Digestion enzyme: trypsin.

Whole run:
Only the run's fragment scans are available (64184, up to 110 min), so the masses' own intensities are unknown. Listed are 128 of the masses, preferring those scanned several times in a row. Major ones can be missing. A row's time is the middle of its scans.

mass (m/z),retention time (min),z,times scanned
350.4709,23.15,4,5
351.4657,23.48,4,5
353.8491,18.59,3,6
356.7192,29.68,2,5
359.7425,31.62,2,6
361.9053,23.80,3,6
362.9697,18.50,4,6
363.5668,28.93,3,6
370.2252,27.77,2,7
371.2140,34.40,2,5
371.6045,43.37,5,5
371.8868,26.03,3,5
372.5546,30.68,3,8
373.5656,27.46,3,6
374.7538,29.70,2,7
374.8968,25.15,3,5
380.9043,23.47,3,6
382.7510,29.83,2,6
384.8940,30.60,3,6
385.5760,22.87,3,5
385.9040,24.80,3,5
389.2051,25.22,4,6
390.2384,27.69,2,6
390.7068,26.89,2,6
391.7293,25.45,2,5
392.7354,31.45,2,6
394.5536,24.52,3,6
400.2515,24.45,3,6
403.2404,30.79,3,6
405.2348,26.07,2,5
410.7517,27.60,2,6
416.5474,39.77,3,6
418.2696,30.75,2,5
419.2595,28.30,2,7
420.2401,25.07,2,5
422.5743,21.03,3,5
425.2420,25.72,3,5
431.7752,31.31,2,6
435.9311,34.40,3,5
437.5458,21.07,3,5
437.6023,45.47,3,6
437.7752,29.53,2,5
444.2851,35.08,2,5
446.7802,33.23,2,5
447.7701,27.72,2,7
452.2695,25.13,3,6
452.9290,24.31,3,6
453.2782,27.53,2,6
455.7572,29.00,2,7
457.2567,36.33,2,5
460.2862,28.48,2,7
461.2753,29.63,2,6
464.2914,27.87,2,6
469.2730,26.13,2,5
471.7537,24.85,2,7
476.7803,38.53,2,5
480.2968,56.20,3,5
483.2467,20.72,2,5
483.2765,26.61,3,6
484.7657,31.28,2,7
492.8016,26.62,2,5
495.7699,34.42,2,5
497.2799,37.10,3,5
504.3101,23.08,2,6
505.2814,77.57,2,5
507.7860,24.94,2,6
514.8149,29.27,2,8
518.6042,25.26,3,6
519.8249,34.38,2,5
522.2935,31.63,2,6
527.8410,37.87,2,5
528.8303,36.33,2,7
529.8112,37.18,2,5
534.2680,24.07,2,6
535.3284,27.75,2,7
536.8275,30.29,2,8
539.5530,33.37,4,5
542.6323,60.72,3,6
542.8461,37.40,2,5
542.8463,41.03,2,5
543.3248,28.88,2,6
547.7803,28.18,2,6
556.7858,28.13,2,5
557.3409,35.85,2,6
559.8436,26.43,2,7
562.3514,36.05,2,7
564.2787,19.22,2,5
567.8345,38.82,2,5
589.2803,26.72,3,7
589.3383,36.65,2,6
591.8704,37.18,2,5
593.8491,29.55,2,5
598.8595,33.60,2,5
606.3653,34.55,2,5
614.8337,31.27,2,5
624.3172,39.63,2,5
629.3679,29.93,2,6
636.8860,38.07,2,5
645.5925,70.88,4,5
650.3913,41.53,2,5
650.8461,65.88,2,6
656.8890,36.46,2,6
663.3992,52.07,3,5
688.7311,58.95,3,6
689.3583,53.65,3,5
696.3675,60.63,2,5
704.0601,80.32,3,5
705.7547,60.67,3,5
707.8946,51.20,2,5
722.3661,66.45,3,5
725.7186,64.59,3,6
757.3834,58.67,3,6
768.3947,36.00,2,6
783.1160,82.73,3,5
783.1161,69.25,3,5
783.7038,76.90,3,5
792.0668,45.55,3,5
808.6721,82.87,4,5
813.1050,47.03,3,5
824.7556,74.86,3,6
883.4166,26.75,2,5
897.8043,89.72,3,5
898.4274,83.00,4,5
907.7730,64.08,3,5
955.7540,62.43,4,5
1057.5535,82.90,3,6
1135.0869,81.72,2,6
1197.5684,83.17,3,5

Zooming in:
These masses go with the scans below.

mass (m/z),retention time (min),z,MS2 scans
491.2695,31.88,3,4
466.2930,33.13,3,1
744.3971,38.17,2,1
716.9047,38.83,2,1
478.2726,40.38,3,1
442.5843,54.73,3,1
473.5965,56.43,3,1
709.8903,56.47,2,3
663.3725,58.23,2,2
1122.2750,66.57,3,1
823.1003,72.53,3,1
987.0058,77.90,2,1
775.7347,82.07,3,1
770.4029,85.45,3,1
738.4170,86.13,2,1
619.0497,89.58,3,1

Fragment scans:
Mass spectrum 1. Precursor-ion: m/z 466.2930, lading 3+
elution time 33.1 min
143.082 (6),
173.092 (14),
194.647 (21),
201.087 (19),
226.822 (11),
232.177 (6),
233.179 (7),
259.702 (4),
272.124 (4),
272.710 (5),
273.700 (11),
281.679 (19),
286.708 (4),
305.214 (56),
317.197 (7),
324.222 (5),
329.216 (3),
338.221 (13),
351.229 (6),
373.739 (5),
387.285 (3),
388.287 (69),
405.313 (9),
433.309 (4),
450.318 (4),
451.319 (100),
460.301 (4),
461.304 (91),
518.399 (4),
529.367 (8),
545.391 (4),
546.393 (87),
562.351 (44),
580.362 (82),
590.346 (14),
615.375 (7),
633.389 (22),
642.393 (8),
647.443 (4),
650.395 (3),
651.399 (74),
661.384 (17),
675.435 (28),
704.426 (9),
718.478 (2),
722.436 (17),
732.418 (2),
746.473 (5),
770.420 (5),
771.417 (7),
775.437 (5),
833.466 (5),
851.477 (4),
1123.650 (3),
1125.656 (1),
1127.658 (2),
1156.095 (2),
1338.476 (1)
Proposed sequence: LK[+304.2071]EAAEK[+304.2071]
Chance of being right: 0.99
Alternative assignments: none found
What each peak is:
- 143.08: int. AA
- 173.09: int. EA-CO
- 201.09: int. EA
- 272.12: int. EAA
- 273.70: b2++
- 281.68: y2-H2O++
- 305.21: intact tag
- 317.20: y3-H2O++
- 329.22: b3-H2O++
- 338.22: b3++
- 373.74: b4++
- 433.31: y1-H2O
- 451.32: y1
- 518.40: a2
- 529.37: b2-NH3
- 546.39: b2
- 562.35: y2-H2O
- 580.36: y2
- 633.39: y3-H2O
- 642.39: y6++
- 647.44: a3
- 651.40: y3
- 675.44: b3
- 704.43: y4-H2O
- 718.48: a4
- 722.44: y4
- 746.47: b4
- 833.47: y5-H2O
- 851.48: y5

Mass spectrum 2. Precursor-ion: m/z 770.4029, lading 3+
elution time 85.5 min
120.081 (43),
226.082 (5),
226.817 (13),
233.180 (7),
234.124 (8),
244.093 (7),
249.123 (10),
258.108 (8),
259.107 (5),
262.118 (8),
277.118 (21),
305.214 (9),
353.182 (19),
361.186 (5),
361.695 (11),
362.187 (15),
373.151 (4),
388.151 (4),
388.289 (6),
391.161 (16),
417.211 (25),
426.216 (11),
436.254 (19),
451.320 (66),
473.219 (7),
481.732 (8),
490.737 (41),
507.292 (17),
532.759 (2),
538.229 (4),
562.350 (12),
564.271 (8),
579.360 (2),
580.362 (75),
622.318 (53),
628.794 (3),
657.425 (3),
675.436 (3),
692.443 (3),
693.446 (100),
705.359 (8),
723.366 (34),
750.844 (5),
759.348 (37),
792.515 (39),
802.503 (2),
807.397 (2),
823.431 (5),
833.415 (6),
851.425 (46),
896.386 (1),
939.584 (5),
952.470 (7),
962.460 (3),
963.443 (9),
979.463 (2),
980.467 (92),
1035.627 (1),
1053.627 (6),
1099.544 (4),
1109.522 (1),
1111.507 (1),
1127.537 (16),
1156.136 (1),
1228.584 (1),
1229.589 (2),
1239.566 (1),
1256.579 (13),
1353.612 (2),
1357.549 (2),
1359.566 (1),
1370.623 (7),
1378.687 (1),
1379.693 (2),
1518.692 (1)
Proposed sequence: [+304.2071]-MADTQEFENFVLEK[+304.2071]
Chance of being right: 0.99
Alternative assignments: none found
What each peak is:
- 120.08: F immonium
- 226.08: int. EN-H2O
- 234.12: int. NF-CO
- 244.09: int. EN
- 249.12: int. EF-CO
- 258.11: int. QE
- 259.11: int. EF-H2O
- 262.12: int. NF
- 277.12: int. EF
- 305.21: intact tag
- 361.19: int. NFV
- 373.15: int. FEN-H2O
- 391.16: int. FEN
- 436.25: b1
- 451.32: y1
- 507.29: b2
- 538.23: int. FENF
- 562.35: y2-H2O
- 580.36: y2
- 622.32: b3
- 675.44: y3-H2O
- 693.45: y3
- 705.36: b4-H2O
- 723.37: b4
- 792.52: y4
- 823.43: a5
- 833.42: b5-H2O
- 851.43: b5
- 939.58: y5
- 952.47: a6
- 962.46: b6-H2O
- 963.44: b6-NH3
- 980.47: b6
- 1053.63: y6
- 1099.54: a7
- 1109.52: b7-H2O
- 1127.54: b7
- 1228.58: a8
- 1229.59: a8 isotope
- 1256.58: b8
- 1370.62: b9

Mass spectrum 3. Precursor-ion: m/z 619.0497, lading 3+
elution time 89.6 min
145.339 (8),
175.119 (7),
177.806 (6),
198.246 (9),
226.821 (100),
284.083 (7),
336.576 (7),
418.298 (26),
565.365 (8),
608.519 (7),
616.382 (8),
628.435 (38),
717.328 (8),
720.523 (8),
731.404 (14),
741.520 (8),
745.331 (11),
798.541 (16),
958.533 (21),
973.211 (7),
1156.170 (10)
Proposed sequence: [+304.2071]-LPIIGVGGIDSVIAAR
Chance of being right: 0.99
Alternative assignments: none found
What each peak is:
- 175.12: y1
- 418.30: b1
- 616.38: y6
- 628.44: b3
- 731.40: y7
- 741.52: b4
- 798.54: b5
- 958.53: y10

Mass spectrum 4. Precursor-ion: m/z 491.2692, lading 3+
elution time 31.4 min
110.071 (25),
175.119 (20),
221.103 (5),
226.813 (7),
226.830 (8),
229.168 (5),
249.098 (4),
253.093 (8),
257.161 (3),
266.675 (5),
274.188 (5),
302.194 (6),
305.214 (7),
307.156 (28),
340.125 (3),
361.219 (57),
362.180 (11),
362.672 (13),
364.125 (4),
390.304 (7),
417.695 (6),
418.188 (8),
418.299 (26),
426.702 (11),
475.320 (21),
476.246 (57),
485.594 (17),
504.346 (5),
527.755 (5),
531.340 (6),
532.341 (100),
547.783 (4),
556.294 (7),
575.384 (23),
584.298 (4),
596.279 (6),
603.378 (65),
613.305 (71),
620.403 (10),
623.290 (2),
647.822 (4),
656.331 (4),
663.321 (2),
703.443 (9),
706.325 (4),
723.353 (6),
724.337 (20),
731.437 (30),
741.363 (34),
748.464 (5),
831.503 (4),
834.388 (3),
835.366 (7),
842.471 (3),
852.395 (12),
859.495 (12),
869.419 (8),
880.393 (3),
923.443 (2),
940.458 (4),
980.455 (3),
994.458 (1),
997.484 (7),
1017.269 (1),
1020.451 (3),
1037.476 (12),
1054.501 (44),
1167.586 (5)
Proposed sequence: [+304.2071]-LGGAQQHDSVR
Chance of being right: 0.99
Alternative assignments: none found
What each peak is:
- 110.07: H immonium
- 175.12: y1
- 253.09: int. HD
- 257.16: y2-NH3
- 274.19: y2
- 305.21: intact tag
- 307.16: y5++
- 340.13: int. HDS
- 361.22: y3
- 362.18: y6-H2O++
- 362.67: y6-NH3++
- 390.30: a1
- 418.30: b1
- 426.70: y7-NH3++
- 475.32: b2
- 476.25: y4
- 485.59: precursor-NH3+++
- 504.35: a3
- 527.76: y10++
- 532.34: b3
- 547.78: b8-NH3++
- 556.29: b8++
- 575.38: a4
- 596.28: y5-NH3
- 603.38: b4
- 613.31: y5
- 703.44: a5
- 723.35: y6-H2O
- 724.34: y6-NH3
- 731.44: b5
- 741.36: y6
- 831.50: a6
- 842.47: b6-NH3
- 852.40: y7-NH3
- 859.50: b6
- 869.42: y7
- 940.46: y8
- 980.46: y9-NH3
- 997.48: y9
- 1037.48: y10-NH3
- 1054.50: y10

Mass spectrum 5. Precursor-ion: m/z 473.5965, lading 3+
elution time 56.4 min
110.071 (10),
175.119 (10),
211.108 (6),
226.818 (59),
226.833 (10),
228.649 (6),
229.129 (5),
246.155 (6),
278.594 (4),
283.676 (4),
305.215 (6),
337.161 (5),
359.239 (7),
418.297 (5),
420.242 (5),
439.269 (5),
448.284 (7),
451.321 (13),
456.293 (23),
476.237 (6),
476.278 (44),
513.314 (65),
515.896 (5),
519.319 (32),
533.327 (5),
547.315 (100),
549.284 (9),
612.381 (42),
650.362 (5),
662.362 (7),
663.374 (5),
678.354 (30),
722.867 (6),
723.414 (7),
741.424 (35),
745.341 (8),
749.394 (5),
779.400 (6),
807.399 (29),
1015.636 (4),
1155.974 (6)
Proposed sequence: [+304.2071]-GNAMEVGPLAR
Chance of being right: 0.99
Alternative assignments: none found
What each peak is:
- 175.12: y1
- 228.65: y4++
- 229.13: y2-NH3
- 246.16: y2
- 305.22: intact tag
- 359.24: y3
- 439.27: y4-NH3
- 448.28: a2
- 456.29: y4
- 476.28: b2
- 513.31: y5
- 519.32: a3
- 547.32: b3
- 612.38: y6
- 650.36: a4
- 678.35: b4
- 723.41: y7-H2O
- 741.42: y7
- 779.40: a5
- 807.40: b5

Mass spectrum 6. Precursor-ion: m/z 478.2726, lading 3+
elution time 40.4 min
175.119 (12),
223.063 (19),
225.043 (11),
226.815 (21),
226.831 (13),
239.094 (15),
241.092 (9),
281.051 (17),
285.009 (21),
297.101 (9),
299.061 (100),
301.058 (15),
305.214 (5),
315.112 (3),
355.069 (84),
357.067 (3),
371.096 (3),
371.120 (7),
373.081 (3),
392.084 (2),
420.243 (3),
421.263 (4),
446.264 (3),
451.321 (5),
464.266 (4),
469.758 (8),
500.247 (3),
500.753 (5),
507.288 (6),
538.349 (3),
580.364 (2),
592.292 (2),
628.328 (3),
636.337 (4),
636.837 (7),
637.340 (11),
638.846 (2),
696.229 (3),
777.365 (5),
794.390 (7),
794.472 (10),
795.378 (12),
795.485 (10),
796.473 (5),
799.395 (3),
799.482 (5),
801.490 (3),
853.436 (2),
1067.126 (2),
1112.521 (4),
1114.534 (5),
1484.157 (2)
Proposed sequence: [+304.2071]-DGDRFSK[+304.2071]
Chance of being right: 0.90
Alternative assignments: none found
What each peak is:
- 305.21: intact tag
- 420.24: b1
- 421.26: y4++
- 451.32: y1
- 507.29: y6++
- 538.35: y2
- 592.29: b3

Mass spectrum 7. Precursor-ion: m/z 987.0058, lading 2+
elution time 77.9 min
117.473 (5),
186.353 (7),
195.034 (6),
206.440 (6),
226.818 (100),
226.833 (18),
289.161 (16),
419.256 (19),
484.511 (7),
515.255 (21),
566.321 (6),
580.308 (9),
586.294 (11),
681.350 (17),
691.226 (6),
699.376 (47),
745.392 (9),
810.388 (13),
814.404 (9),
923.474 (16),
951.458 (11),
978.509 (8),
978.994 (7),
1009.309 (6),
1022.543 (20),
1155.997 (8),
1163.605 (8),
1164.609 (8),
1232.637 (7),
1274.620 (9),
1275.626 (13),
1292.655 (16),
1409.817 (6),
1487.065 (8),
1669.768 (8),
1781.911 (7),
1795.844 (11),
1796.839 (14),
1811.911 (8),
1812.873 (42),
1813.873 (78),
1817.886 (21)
Proposed sequence: [+304.2071]-NFDEIVHDLAPENR
Chance of being right: 0.99
Alternative assignments: none found
What each peak is:
- 289.16: y2
- 419.26: b1
- 515.26: y4
- 566.32: b2
- 580.31: b7++
- 586.29: y5
- 681.35: b3
- 699.38: y6
- 810.39: b4
- 814.40: y7
- 923.47: b5
- 951.46: y8
- 1022.54: b6
- 1163.61: y10
- 1164.61: y10 isotope
- 1274.62: b8
- 1275.63: y11-NH3
- 1292.66: y11

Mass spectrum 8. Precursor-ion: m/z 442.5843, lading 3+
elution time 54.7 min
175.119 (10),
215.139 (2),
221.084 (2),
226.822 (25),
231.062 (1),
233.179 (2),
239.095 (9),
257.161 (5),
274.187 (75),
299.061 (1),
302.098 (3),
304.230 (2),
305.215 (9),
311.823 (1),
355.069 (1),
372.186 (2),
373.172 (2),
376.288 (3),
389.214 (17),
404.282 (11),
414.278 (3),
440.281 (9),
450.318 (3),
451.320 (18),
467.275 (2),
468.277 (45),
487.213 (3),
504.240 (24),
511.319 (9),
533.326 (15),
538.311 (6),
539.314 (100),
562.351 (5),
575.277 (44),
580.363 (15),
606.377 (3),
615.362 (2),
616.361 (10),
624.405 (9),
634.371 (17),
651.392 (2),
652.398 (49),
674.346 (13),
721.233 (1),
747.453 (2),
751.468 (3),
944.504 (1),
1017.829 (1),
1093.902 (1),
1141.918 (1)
Proposed sequence: [+304.2071]-YAIVAN[+0.9840]DVR
Chance of being right: 0.99
Alternative assignments: none found
What each peak is:
- 175.12: y1
- 231.06: int. N[+0.9840]D
- 257.16: y2-NH3
- 274.19: y2
- 302.10: int. AN[+0.9840]D
- 305.22: intact tag
- 372.19: y3-NH3
- 389.21: y3
- 440.28: a1
- 468.28: b1
- 487.21: y4-NH3
- 504.24: y4
- 511.32: a2
- 539.31: b2
- 575.28: y5
- 624.41: a3
- 652.40: b3
- 674.35: y6
- 751.47: b4

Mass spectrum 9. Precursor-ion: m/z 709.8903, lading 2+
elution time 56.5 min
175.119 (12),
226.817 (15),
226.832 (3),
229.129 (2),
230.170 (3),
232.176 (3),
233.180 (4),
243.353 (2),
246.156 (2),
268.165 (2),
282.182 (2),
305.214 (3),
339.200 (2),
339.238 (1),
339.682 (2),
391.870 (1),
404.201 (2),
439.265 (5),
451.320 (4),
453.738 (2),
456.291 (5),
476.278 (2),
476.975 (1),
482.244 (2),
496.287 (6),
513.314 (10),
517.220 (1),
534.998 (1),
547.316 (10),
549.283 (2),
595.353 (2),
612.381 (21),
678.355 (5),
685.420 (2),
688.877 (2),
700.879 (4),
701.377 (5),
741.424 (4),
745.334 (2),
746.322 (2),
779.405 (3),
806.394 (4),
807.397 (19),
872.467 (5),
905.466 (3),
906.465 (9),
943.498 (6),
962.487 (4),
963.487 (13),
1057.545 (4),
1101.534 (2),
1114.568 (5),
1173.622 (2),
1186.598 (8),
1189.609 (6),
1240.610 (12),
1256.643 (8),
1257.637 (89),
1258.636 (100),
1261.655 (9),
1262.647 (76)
The same neutral mass as scan 5, in a different charge state and at about the same time. Shared peaks include that scan's b4, b5, y1, y2, y4, y5, y6 and y7.
Proposed sequence: [+304.2071]-GNAMEVGPLAR
Chance of being right: 0.99
Alternative assignments: none found
What each peak is:
- 175.12: y1
- 229.13: y2-NH3
- 246.16: y2
- 268.17: int. GPL
- 282.18: int. PLA
- 305.21: intact tag
- 339.20: int. GPLA
- 439.27: y4-NH3
- 456.29: y4
- 476.28: b2
- 496.29: y5-NH3
- 513.31: y5
- 547.32: b3
- 595.35: y6-NH3
- 612.38: y6
- 678.36: b4
- 700.88: precursor-H2O++
- 701.38: precursor-NH3++
- 741.42: y7
- 779.41: a5
- 807.40: b5
- 872.47: y8
- 906.47: b6
- 943.50: y9
- 963.49: b7
- 1057.55: y10
- 1173.62: b9

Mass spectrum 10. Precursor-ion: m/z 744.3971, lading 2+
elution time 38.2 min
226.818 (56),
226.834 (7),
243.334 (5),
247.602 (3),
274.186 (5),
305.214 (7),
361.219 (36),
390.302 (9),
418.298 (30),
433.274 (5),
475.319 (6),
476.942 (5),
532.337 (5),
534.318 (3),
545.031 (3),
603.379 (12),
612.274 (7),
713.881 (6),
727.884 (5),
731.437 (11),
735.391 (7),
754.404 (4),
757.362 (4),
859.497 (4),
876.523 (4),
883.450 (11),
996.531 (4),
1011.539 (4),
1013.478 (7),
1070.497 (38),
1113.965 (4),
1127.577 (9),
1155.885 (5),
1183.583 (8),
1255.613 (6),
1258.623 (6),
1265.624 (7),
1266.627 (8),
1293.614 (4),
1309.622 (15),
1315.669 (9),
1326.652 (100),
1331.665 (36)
Relative to scan 4, the neutral mass is about 15.99 Da heavier. Recurring here: that scan's b1, b2, b3, b4, b5, b6, y2 and y3. Shifted by that mass: that scan's y6 to 757.36, y9 to 1013.48, y10 to 1070.50.
Proposed sequence: [+304.2071]-LGGAQQH[+15.9949]DSVR
Chance of being right: 0.75
Alternative assignments: none found
What each peak is:
- 274.19: y2
- 305.21: intact tag
- 361.22: y3
- 390.30: a1
- 418.30: b1
- 475.32: b2
- 532.34: b3
- 603.38: b4
- 612.27: y5-NH3
- 731.44: b5
- 735.39: precursor-H2O++
- 757.36: y6
- 859.50: b6
- 1013.48: y9
- 1070.50: y10
- 1127.58: b8

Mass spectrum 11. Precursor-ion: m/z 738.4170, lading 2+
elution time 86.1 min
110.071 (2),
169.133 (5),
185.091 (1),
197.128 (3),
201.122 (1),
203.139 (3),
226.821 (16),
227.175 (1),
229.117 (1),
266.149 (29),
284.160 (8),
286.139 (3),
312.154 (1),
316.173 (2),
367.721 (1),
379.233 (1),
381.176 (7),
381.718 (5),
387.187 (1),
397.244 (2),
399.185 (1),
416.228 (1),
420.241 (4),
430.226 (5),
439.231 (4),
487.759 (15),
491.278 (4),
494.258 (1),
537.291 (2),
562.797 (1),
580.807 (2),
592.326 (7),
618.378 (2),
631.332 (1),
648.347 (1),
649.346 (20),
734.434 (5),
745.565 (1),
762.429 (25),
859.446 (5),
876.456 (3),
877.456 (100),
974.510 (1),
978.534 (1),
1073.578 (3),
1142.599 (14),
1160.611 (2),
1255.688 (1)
Proposed sequence: [+304.2071]-DATGIDPVSLIA
Chance of being right: 0.99
Alternative assignments: none found
What each peak is:
- 169.13: int. PV-CO
- 197.13: int. PV
- 201.12: int. SL
- 203.14: y2
- 227.18: int. LI
- 229.12: int. ID
- 266.15: int. PVS-H2O
- 284.16: int. PVS
- 286.14: int. GID
- 312.15: int. DPV
- 387.19: int. TGID
- 397.24: int. PVSL
- 399.19: int. DPVS
- 420.24: b1
- 491.28: b2
- 592.33: b3
- 631.33: b4-H2O
- 649.35: b4
- 734.43: a5
- 762.43: b5
- 859.45: b6-H2O
- 877.46: b6
- 974.51: b7
- 1073.58: b8
- 1142.60: b9-H2O
- 1160.61: b9
- 1255.69: b10-H2O

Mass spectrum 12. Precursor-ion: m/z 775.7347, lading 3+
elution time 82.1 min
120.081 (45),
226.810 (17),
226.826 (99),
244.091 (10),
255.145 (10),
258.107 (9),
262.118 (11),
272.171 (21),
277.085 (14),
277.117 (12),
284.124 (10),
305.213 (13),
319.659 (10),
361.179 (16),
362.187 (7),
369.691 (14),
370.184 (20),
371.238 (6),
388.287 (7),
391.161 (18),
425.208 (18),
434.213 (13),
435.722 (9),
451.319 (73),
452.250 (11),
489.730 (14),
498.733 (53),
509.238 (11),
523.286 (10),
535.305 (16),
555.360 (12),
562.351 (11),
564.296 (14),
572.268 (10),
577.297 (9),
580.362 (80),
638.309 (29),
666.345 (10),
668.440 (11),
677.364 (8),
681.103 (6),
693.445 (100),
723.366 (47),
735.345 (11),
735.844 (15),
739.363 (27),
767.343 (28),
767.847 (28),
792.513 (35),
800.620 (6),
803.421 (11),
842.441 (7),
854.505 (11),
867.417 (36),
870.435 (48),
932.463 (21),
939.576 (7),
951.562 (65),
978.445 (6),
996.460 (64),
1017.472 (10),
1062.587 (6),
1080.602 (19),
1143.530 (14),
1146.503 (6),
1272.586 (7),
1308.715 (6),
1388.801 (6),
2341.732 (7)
Compared with scan 2, this peptide measures about 16.00 Da heavier. Recurring here: scan 2's y1, y2, y3, y4 and y5. Shifted by that mass: that scan's b1 to 452.25, b2 to 523.29, b3 to 638.31, b4 to 739.36, b5 to 867.42.
Proposed sequence: [+304.2071]-M[+15.9949]ADTQEFENFVLEK[+304.2071]
Chance of being right: 0.99
Alternative assignments: none found
What each peak is:
- 120.08: F immonium
- 305.21: intact tag
- 391.16: int. FEN
- 451.32: y1
- 452.25: b1
- 523.29: b2
- 562.35: y2-H2O
- 580.36: y2
- 638.31: b3
- 693.45: y3
- 739.36: b4
- 792.51: y4
- 803.42: b5-CH4SO
- 867.42: b5
- 932.46: b6-CH4SO
- 939.58: y5
- 978.45: b6-H2O
- 996.46: b6
- 1143.53: b7

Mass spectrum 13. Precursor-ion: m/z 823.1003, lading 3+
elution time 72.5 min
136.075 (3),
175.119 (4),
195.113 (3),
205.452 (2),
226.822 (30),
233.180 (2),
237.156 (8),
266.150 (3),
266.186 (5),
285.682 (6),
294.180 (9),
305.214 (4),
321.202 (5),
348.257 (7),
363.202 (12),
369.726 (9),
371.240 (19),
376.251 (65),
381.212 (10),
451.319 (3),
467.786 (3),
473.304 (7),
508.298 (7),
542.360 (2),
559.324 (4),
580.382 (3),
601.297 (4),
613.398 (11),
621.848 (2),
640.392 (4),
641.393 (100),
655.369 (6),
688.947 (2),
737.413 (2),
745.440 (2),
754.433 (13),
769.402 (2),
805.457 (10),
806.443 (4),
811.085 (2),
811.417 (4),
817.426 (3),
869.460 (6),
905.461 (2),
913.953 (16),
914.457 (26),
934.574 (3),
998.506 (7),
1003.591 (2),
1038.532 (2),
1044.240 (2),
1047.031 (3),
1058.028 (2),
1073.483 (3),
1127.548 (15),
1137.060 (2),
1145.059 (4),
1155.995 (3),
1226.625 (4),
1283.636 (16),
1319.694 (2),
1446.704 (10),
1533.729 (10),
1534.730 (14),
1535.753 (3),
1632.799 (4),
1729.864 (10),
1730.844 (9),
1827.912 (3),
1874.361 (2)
Proposed sequence: [+304.2071]-APPAPPVSYGVEEDVFHPVR
Chance of being right: 0.99
Alternative assignments: none found
What each peak is:
- 136.08: Y immonium
- 175.12: y1
- 195.11: int. PP
- 266.15: int. PPA
- 294.18: int. PPV
- 305.21: intact tag
- 348.26: a1
- 363.20: int. PPAP
- 371.24: y3
- 376.25: b1
- 381.21: int. PPVS
- 473.30: b2
- 508.30: y4
- 542.36: a3
- 559.32: int. PPAPPV
- 601.30: int. PPVSYG
- 613.40: a4
- 641.39: b4
- 655.37: y5
- 737.41: y6-NH3
- 754.43: y6
- 817.43: precursor-NH3+++
- 869.46: y7
- 913.95: y16++
- 914.46: y16++ isotope
- 934.57: b7
- 998.51: y8
- 1003.59: b8-H2O
- 1127.55: y9
- 1226.63: y10
- 1283.64: y11
- 1446.70: y12
- 1533.73: y13
- 1534.73: y13 isotope
- 1632.80: y14
- 1729.86: y15

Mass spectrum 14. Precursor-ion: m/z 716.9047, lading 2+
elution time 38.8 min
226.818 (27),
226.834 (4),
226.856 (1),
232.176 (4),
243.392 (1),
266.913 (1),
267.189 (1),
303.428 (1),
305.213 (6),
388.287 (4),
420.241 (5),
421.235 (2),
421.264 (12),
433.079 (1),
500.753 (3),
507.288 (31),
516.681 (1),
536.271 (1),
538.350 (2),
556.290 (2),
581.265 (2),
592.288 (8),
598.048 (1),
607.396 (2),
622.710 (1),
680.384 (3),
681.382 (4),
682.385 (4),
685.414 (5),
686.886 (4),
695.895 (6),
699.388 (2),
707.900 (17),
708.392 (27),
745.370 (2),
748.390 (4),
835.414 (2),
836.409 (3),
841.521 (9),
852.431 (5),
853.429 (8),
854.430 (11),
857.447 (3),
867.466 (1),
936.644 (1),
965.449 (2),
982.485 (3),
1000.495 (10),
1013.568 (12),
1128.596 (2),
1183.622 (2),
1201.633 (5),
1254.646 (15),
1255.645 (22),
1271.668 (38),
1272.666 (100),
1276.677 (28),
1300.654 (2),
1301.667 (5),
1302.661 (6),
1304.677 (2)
Same neutral mass as scan 6, in a different charge state, but 2 min earlier. The peaks in common include scan 6's b1, b3, y2, y4++ and y6++.
Proposed sequence: [+304.2071]-DGDRFSK[+304.2071]
Chance of being right: 0.95
Alternative assignments: none found
What each peak is:
- 305.21: intact tag
- 420.24: b1
- 421.26: y4++
- 507.29: y6++
- 538.35: y2
- 592.29: b3
- 685.41: y3
- 707.90: precursor-H2O++
- 708.39: precursor-NH3++
- 748.39: b4
- 841.52: y4
- 982.49: b6
- 1013.57: y6

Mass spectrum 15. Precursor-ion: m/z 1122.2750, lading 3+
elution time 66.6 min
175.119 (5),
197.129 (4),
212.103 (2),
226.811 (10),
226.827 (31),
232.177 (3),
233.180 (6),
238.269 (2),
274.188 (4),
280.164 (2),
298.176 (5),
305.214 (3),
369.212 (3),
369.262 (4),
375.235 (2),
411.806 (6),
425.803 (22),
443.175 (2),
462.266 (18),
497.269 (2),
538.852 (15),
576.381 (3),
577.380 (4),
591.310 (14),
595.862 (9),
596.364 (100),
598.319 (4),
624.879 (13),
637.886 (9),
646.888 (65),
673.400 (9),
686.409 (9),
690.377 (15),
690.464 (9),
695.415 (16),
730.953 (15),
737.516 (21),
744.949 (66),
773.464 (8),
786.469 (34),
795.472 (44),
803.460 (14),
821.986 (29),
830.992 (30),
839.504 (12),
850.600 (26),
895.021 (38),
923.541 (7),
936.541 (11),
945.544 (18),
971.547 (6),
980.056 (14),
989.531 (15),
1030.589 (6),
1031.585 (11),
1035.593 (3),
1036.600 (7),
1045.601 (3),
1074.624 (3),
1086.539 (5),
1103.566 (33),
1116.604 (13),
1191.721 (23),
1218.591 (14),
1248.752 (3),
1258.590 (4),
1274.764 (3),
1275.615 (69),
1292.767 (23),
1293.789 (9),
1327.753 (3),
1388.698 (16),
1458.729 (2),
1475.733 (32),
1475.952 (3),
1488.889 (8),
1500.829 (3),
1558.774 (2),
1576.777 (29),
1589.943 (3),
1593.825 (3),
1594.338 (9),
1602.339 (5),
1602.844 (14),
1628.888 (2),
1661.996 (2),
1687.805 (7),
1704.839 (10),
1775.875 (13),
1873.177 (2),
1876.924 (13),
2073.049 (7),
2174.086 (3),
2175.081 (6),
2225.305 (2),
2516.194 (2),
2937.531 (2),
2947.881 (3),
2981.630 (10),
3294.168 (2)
Proposed sequence: [+304.2071]-K[+304.2071]LPEDTPVTAQTSIGDNGEIVESTVR
Chance of being right: 0.99
Alternative assignments: none found
What each peak is:
- 175.12: y1
- 197.13: int. PV
- 274.19: y2
- 280.16: int. TPV-H2O
- 298.18: int. TPV
- 305.21: intact tag
- 369.21: int. PVTA
- 369.26: b1++
- 375.24: y3
- 425.80: b2++
- 443.18: int. PEDT
- 462.27: y4
- 497.27: int. PVTAQ
- 538.85: b4++
- 591.31: y5
- 596.36: b5++
- 598.32: int. PVTAQT
- 637.89: b6-H2O++
- 646.89: b6++
- 686.41: b7-H2O++
- 690.38: y6
- 695.42: b7++
- 737.52: b1
- 744.95: b8++
- 786.47: b9-H2O++
- 795.47: b9++
- 803.46: y7
- 821.99: b10-H2O++
- 830.99: b10++
- 850.60: b2
- 895.02: b11++
- 936.54: b12-H2O++
- 945.54: b12++
- 980.06: b13-H2O++
- 989.53: y9
- 1036.60: b14-H2O++
- 1045.60: b14++
- 1086.54: y10-NH3
- 1103.57: y10
- 1116.60: precursor-NH3+++
- 1191.72: b5
- 1218.59: y11
- 1258.59: y12-NH3
- 1274.76: b6-H2O
- 1275.62: y12
- 1292.77: b6
- 1388.70: y13
- 1475.73: y14
- 1488.89: b8
- 1558.77: y15-H2O
- 1576.78: y15
- 1589.94: b9
- 1687.81: y16-NH3
- 1704.84: y16
- 1775.88: y17
- 1876.92: y18
- 2073.05: y20
- 2174.09: y21
- 2175.08: y21 isotope

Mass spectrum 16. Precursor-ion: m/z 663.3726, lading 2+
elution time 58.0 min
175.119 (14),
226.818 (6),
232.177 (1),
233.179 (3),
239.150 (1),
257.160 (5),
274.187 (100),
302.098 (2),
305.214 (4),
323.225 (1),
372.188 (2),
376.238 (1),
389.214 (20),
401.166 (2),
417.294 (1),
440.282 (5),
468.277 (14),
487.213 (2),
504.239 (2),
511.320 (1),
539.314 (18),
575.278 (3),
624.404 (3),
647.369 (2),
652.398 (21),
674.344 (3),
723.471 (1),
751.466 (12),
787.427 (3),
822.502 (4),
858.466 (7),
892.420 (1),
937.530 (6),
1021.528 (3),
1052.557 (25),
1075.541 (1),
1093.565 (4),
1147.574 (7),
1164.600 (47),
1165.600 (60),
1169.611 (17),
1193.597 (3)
The same neutral mass as scan 8, in a different charge state, but 3 min later. Recurring here: that scan's b3, b4, y1, y2, y3, y4, y5 and y6.
Proposed sequence: [+304.2071]-YAIVAN[+0.9840]DVR
Chance of being right: 0.99
Alternative assignments: none found
What each peak is:
- 175.12: y1
- 257.16: y2-NH3
- 274.19: y2
- 302.10: int. AN[+0.9840]D
- 305.21: intact tag
- 372.19: y3-NH3
- 389.21: y3
- 401.17: int. VAN[+0.9840]D
- 440.28: a1
- 468.28: b1
- 487.21: y4-NH3
- 504.24: y4
- 511.32: a2
- 539.31: b2
- 575.28: y5
- 624.40: a3
- 652.40: b3
- 674.34: y6
- 723.47: a4
- 751.47: b4
- 787.43: y7
- 822.50: b5
- 858.47: y8
- 937.53: b6
- 1052.56: b7

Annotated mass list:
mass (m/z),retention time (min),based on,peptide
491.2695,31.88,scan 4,[+304.2071]-LGGAQQHDSVR
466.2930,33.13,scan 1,LK[+304.2071]EAAEK[+304.2071]
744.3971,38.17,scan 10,[+304.2071]-LGGAQQH[+15.9949]DSVR (uncertain)
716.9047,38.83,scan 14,[+304.2071]-DGDRFSK[+304.2071]
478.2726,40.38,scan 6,[+304.2071]-DGDRFSK[+304.2071]
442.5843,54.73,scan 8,[+304.2071]-YAIVAN[+0.9840]DVR
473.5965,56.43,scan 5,[+304.2071]-GNAMEVGPLAR
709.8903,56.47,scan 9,[+304.2071]-GNAMEVGPLAR
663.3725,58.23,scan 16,[+304.2071]-YAIVAN[+0.9840]DVR
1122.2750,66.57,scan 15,[+304.2071]-K[+304.2071]LPEDTPVTAQTSIGDNGEIVESTVR
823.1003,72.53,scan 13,[+304.2071]-APPAPPVSYGVEEDVFHPVR
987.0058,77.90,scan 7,[+304.2071]-NFDEIVHDLAPENR
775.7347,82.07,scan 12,[+304.2071]-M[+15.9949]ADTQEFENFVLEK[+304.2071]
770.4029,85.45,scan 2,[+304.2071]-MADTQEFENFVLEK[+304.2071]
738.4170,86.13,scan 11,[+304.2071]-DATGIDPVSLIA
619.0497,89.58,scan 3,[+304.2071]-LPIIGVGGIDSVIAAR